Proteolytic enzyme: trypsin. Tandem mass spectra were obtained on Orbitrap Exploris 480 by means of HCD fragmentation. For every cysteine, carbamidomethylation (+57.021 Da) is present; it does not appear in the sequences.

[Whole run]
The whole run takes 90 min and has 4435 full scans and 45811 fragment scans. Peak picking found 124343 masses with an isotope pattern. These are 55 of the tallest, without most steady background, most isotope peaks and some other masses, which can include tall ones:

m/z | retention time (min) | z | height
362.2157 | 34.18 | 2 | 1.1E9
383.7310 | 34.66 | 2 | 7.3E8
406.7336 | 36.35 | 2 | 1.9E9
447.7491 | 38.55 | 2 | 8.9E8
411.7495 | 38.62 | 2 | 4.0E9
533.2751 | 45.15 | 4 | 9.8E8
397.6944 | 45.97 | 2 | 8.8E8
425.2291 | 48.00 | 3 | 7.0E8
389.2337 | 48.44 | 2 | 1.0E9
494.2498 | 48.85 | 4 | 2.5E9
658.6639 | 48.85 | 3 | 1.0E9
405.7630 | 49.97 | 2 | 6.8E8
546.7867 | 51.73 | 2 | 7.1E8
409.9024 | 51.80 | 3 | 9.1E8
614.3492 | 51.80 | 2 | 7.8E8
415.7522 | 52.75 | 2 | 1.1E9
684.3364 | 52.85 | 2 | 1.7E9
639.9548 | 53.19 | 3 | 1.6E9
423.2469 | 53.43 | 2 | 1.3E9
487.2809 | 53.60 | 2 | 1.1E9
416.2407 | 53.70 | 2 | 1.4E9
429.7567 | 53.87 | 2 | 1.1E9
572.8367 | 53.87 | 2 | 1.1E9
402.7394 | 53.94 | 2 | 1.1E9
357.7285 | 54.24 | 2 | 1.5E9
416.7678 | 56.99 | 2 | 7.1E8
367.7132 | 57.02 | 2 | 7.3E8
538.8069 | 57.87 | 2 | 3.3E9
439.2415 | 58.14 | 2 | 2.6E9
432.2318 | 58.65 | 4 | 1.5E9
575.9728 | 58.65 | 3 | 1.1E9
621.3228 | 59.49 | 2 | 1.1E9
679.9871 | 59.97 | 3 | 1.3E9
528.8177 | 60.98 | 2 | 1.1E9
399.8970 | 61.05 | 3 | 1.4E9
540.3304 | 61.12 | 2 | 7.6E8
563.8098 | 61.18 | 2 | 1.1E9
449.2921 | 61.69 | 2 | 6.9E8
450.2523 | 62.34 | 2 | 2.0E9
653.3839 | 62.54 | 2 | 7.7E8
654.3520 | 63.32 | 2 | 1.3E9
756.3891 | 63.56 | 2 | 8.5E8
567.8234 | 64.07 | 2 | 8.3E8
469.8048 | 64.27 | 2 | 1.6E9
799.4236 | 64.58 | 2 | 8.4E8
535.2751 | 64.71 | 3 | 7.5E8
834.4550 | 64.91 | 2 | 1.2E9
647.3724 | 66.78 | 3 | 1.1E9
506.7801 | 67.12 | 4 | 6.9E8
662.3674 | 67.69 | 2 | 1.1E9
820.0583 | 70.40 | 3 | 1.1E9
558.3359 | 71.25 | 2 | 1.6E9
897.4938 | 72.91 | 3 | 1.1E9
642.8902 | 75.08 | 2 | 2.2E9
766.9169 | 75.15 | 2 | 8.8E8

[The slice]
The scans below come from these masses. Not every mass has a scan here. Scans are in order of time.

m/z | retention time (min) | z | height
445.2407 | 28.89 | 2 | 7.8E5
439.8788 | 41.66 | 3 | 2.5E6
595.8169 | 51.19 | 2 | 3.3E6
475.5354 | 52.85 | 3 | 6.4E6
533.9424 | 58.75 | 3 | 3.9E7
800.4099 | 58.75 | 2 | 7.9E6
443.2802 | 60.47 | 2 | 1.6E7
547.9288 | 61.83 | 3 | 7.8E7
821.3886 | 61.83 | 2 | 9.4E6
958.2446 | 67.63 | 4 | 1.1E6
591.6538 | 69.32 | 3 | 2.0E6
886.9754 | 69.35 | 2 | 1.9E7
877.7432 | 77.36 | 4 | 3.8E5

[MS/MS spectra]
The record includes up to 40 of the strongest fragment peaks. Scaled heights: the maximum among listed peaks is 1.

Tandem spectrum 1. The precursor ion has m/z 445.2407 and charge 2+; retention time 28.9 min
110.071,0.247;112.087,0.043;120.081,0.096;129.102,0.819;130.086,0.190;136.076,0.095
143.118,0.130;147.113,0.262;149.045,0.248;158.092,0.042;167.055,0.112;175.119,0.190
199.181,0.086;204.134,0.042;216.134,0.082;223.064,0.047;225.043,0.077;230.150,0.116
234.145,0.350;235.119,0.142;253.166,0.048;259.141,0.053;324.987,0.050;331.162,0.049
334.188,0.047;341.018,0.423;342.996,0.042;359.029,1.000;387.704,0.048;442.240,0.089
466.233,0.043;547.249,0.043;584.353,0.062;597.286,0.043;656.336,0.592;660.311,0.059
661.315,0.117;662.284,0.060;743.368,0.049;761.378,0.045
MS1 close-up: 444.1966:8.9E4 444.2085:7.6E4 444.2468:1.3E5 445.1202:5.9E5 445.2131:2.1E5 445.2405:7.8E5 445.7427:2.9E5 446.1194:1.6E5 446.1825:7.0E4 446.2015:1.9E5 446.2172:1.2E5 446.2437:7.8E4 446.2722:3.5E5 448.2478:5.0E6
Peak identities: no ion series assigned
Proposed peptide: no reliable match

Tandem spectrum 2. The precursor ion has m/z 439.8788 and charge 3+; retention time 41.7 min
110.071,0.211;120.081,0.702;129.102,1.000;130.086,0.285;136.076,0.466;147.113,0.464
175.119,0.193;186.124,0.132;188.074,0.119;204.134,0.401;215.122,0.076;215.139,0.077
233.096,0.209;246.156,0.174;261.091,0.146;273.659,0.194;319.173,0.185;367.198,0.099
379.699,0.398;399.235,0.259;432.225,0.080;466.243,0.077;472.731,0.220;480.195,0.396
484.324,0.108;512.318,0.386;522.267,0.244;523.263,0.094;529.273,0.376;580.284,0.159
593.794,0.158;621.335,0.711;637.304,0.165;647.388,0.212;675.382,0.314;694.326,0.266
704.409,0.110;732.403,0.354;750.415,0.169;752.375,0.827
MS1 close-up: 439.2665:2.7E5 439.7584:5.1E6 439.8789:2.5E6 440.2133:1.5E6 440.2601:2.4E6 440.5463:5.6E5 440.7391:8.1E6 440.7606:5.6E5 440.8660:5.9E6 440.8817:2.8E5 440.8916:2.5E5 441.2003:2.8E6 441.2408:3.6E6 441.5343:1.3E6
Peak identities:
175.119,y(1)
273.659,y(5)^2+
379.699,y(7)^2+
472.731,y(9)^2+
529.273,y(10)^2+
593.794,y(11)^2+
261.091,b(2)
233.096,a(2)
Proposed peptide: MELGEPDASGRR
Confidence: almost certain, 99%
Further peaks fit a co-eluting peptide: RIEIYGK/2 at m/z 439.76, with y(1) 147.113, y(2) 204.134, y(3) 367.198, b(3) 399.235, b(4) 512.318, b(5) 675.382, b(6) 732.403

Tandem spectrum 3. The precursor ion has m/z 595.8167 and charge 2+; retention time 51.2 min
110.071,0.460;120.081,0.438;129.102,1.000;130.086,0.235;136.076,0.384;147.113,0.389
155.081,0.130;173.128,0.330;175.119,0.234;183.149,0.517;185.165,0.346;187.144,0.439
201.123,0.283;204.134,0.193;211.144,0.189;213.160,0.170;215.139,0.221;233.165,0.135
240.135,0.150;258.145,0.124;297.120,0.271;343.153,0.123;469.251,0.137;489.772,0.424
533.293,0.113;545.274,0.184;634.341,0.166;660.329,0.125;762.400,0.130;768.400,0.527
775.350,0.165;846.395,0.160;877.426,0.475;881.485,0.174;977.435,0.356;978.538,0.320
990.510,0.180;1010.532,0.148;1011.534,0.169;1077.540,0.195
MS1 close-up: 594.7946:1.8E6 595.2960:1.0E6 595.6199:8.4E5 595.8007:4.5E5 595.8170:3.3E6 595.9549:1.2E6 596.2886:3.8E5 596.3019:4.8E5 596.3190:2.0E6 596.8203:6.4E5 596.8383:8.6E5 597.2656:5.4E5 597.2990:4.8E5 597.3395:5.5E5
Peak identities:
147.113,y(1)
204.134,y(2)
533.293,y(5)
634.341,y(6)
762.400,y(7)
877.426,y(8)
990.510,y(9)
1077.540,y(10)
201.123,b(2)
129.102,y(1)-H2O
130.086,y(1)-NH3
258.145,y(5)-H2O^2+
173.128,a(2)
Proposed peptide: LSIDQTSELGK
Confidence: almost certain, 99%

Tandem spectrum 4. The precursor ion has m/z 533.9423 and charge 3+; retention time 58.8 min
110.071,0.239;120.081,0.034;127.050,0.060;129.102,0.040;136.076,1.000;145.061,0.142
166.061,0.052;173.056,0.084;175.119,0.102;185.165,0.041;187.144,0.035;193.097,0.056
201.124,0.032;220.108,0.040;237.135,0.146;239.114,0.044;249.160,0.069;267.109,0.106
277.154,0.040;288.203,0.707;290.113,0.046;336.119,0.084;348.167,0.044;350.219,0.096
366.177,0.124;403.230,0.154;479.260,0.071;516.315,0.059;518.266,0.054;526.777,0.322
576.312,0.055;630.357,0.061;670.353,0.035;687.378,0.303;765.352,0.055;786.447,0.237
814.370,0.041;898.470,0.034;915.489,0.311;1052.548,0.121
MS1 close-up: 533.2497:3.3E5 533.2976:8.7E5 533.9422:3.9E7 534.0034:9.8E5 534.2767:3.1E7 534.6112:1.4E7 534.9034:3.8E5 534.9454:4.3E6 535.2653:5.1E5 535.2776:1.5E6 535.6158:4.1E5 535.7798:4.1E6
Peak identities:
175.119,y(1)
288.203,y(2)
403.230,y(3)
516.315,y(4)
630.357,y(5)
687.378,y(6)
786.447,y(7)
915.489,y(8)
1052.548,y(9)
526.777,y(9)^2+
576.312,y(10)^2+
173.056,b(2)
336.119,b(3)
814.370,b(7)
670.353,y(6)-NH3
898.470,y(8)-NH3
518.266,y(9)-NH3^2+
145.061,a(2)
237.135,int. VH
239.114,int. HE-CO
249.160,int. YI-CO
267.109,int. HE
277.154,int. YI
348.167,int. VHE-H2O
350.219,int. IVH
366.177,int. VHE
479.260,int. IVHE
110.071,Imm-H
136.076,Imm-Y
Proposed peptide: DGYIVHEVGNIDLR
Confidence: almost certain, 99%

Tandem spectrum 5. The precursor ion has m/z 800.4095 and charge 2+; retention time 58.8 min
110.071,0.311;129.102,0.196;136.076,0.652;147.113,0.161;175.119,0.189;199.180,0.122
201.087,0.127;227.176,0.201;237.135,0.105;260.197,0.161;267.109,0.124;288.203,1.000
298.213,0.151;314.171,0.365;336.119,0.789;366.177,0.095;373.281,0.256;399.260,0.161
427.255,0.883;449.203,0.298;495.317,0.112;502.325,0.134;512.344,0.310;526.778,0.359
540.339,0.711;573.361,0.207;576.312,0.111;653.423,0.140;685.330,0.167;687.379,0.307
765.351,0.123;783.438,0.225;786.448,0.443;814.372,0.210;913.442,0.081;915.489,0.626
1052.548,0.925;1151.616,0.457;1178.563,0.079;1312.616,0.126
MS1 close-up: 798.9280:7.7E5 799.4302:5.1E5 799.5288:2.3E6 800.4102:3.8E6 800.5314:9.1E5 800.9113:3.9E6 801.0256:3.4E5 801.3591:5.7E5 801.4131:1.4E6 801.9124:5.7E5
Same neutral mass as scan 4, in a different charge state and at about the same time. Shared peaks include scan 4's y(1), y(2), y(6), y(7), y(8), y(9), y(9)^2+ and y(10)^2+.
Peak identities:
175.119,y(1)
288.203,y(2)
687.379,y(6)
786.448,y(7)
915.489,y(8)
1052.548,y(9)
526.778,y(9)^2+
1151.616,y(10)
576.312,y(10)^2+
336.119,b(3)
449.203,b(4)
685.330,b(6)
814.372,b(7)
913.442,b(8)
1312.616,b(12)
237.135,int. VH
267.109,int. HE
366.177,int. VHE
110.071,Imm-H
136.076,Imm-Y
Proposed peptide: DGYIVHEVGNIDLR
Confidence: almost certain, 99%

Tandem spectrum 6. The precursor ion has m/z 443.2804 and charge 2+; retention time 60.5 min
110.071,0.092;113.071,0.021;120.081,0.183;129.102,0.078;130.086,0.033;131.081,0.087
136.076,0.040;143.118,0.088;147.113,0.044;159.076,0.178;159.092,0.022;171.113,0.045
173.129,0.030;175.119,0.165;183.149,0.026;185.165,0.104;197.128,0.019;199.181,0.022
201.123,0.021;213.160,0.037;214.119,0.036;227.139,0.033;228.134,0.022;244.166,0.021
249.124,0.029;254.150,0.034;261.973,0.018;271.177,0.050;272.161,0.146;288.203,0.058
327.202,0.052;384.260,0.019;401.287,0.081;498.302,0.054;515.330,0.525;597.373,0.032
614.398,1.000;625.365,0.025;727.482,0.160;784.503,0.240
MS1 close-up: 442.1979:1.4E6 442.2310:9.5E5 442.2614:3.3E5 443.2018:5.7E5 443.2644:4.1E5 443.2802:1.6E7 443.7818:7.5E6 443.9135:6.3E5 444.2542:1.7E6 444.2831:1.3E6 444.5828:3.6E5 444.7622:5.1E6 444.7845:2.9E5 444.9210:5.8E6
Peak identities:
175.119,y(1)
288.203,y(2)
401.287,y(3)
515.330,y(4)
614.398,y(5)
727.482,y(6)
784.503,y(7)
159.076,b(2)
272.161,b(3)
271.177,y(2)-NH3
384.260,y(3)-NH3
498.302,y(4)-NH3
597.373,y(5)-NH3
254.150,b(3)-H2O
131.081,a(2)
244.166,a(3)
143.118,int. GI-CO
171.113,int. GI
185.165,int. IV-CO
213.160,int. IV
214.119,int. VN
228.134,int. NL
327.202,int. IVN
Proposed peptide: TGIVNLLR
Confidence: almost certain, 99%

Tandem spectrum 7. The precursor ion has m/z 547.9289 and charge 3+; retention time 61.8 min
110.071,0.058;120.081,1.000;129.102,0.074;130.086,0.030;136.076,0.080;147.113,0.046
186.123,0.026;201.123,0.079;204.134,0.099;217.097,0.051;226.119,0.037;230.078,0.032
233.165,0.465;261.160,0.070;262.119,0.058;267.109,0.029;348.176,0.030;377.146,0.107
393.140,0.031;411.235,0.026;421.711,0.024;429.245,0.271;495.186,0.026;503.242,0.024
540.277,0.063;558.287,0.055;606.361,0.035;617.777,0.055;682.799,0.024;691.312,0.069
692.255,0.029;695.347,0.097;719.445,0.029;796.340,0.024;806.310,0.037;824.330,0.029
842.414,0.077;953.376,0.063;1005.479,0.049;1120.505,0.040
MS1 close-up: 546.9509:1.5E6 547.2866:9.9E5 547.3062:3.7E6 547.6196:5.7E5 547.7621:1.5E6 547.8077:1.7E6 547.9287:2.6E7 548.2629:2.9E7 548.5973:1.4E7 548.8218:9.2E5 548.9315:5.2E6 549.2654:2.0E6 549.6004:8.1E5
Peak identities:
147.113,y(1)
204.134,y(2)
429.245,y(4)
558.287,y(5)
695.347,y(6)
348.176,y(6)^2+
842.414,y(7)
421.711,y(7)^2+
1005.479,y(8)
503.242,y(8)^2+
1120.505,y(9)
617.777,y(10)^2+
691.312,y(11)^2+
261.160,b(2)
129.102,y(1)-H2O
130.086,y(1)-NH3
186.123,y(2)-H2O
411.235,y(4)-H2O
540.277,y(5)-H2O
682.799,y(11)-NH3^2+
233.165,a(2)
226.119,int. PQ
230.078,int. ND
262.119,int. FN
267.109,int. HE
377.146,int. FND
393.140,int. NDY
110.071,Imm-H
120.081,Imm-F
136.076,Imm-Y
Proposed peptide: FIFNDYFHEPQGK
Confidence: almost certain, 99%

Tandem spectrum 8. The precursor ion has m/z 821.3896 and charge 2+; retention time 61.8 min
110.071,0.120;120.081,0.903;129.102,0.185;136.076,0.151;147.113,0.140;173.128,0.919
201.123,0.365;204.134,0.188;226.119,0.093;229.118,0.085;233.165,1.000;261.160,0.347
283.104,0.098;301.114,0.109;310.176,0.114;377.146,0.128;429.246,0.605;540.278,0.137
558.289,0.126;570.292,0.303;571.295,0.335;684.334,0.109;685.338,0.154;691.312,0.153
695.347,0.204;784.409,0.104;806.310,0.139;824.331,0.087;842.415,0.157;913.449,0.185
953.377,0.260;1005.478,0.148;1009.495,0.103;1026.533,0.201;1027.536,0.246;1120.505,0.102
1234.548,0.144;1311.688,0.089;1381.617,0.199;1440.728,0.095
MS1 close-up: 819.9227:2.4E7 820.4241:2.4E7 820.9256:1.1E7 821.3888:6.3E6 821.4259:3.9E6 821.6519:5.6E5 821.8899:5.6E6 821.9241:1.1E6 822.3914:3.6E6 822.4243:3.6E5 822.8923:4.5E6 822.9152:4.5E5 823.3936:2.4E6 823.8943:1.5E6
Same neutral mass as scan 7, at another charge and at about the same time. Shared peaks include scan 7's y(2), y(4), y(5), y(6), y(7), y(8), y(9) and y(11)^2+.
Peak identities:
147.113,y(1)
204.134,y(2)
429.246,y(4)
558.289,y(5)
695.347,y(6)
842.415,y(7)
1005.478,y(8)
1120.505,y(9)
1234.548,y(10)
1381.617,y(11)
691.312,y(11)^2+
261.160,b(2)
129.102,y(1)-H2O
540.278,y(5)-H2O
233.165,a(2)
226.119,int. PQ
377.146,int. FND
110.071,Imm-H
120.081,Imm-F
136.076,Imm-Y
Proposed peptide: FIFNDYFHEPQGK
Confidence: almost certain, 99%

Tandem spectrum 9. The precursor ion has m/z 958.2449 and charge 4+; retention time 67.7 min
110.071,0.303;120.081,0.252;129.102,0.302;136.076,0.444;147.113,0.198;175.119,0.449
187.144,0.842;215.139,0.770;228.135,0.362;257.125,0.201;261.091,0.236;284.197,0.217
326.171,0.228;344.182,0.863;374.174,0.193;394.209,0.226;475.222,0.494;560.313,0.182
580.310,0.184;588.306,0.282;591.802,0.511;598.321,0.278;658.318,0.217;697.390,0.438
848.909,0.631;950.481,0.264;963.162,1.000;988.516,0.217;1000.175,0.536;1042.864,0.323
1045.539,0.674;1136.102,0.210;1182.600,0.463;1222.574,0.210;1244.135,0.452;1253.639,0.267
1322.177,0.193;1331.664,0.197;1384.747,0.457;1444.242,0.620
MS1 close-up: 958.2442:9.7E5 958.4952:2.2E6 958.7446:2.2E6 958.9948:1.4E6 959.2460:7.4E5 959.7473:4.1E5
Peak identities:
175.119,y(1)
988.516,y(11)
1045.539,y(12)
1182.600,y(13)
591.802,y(13)^2+
1253.639,y(14)
1136.102,y(24)^2+
1244.135,y(26)^2+
1322.177,y(28)^2+
1444.242,y(30)^2+
963.162,y(30)^3+
215.139,b(2)
344.182,b(3)
475.222,b(4)
588.306,b(5)
326.171,b(3)-H2O
950.481,b(18)-NH3^2+
187.144,a(2)
560.313,a(5)
228.135,int. VQ
257.125,int. QQ
261.091,int. EM
284.197,int. VAL
374.174,int. LEM
110.071,Imm-H
120.081,Imm-F
136.076,Imm-Y
Proposed peptide: TLEMIVQQPFGVTDTAGKYDVVALAHGGGTTGQAGALR
Confidence: highly likely, 90%

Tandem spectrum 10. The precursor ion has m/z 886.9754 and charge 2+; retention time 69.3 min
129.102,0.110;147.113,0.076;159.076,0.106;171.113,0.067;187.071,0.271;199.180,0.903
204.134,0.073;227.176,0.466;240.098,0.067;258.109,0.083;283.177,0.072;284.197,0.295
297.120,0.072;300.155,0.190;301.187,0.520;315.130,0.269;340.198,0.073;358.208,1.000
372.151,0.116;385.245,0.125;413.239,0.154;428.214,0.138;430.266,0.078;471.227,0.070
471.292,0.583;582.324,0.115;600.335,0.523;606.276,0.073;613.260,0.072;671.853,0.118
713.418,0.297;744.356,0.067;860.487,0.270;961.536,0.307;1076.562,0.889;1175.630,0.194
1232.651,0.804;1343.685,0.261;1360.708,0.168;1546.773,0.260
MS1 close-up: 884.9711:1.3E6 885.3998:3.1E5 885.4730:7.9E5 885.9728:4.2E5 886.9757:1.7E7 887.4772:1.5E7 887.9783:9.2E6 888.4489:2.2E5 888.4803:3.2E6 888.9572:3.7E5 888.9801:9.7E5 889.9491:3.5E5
Peak identities:
147.113,y(1)
204.134,y(2)
301.187,y(3)
358.208,y(4)
471.292,y(5)
600.335,y(6)
713.418,y(7)
860.487,y(8)
961.536,y(9)
1076.562,y(10)
1175.630,y(11)
1232.651,y(12)
1360.708,y(13)
1546.773,y(15)
227.176,b(2)
284.197,b(3)
413.239,b(4)
129.102,y(1)-H2O
283.177,y(3)-H2O
340.198,y(4)-H2O
582.324,y(6)-H2O
1343.685,y(13)-NH3
671.853,y(13)-H2O^2+
199.180,a(2)
385.245,a(4)
159.076,int. GE-CO
171.113,int. LG
187.071,int. GE
240.098,int. EQ-H2O
258.109,int. EQ
297.120,int. GEQ-H2O
300.155,int. LGE
315.130,int. GEQ
372.151,int. GEQG
428.214,int. LGEQ
Proposed peptide: LLGEQGVDTFIELGPGK
Confidence: almost certain, 99%

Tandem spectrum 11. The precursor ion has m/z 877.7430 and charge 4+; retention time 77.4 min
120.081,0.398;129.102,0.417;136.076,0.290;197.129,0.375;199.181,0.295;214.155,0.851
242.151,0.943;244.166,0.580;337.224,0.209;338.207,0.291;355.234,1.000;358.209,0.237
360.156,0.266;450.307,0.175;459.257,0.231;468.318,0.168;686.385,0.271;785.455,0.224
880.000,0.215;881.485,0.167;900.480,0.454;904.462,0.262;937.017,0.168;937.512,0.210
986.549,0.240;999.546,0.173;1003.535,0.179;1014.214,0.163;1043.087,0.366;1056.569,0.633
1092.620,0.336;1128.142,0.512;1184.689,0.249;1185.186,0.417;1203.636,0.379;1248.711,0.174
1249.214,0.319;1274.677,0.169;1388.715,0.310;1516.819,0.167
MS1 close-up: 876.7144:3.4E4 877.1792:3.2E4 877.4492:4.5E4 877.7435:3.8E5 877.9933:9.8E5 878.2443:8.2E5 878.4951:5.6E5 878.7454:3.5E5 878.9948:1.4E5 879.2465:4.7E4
Peak identities:
244.166,y(2)
358.209,y(3)
459.257,y(4)
686.385,y(6)
785.455,y(7)
900.480,y(8)
999.546,y(9)
1056.569,y(10)
1203.636,y(11)
1274.677,y(12)
1388.715,y(13)
1516.819,y(14)
937.017,y(17)^2+
986.549,y(18)^2+
1043.087,y(19)^2+
1092.620,y(20)^2+
1128.142,y(21)^2+
1184.689,y(22)^2+
1248.711,y(23)^2+
1014.214,y(29)^3+
242.151,b(2)
355.234,b(3)
468.318,b(4)
881.485,b(9)
129.102,y(1)-H2O
337.224,b(3)-H2O
338.207,b(3)-NH3
450.307,b(4)-H2O
214.155,a(2)
120.081,Imm-F
937.512,y(17)^2+ 13C
1185.186,y(22)^2+ 13C
1249.214,y(23)^2+ 13C
Proposed peptide: QLLIGGQGNMQLAVIVDKLKNAFGVDVNLTNPK
Confidence: almost certain, 99%

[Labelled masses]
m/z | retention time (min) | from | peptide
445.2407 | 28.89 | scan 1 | unassigned
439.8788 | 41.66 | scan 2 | MELGEPDASGRR
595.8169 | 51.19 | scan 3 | LSIDQTSELGK
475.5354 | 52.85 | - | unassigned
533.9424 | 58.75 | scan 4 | DGYIVHEVGNIDLR
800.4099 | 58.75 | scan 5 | DGYIVHEVGNIDLR
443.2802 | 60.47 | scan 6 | TGIVNLLR
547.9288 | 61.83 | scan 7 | FIFNDYFHEPQGK
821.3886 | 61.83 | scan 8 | FIFNDYFHEPQGK
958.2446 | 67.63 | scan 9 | TLEMIVQQPFGVTDTAGKYDVVALAHGGGTTGQAGALR
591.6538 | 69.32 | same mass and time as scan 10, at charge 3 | LLGEQGVDTFIELGPGK
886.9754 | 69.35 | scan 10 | LLGEQGVDTFIELGPGK
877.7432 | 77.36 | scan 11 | QLLIGGQGNMQLAVIVDKLKNAFGVDVNLTNPK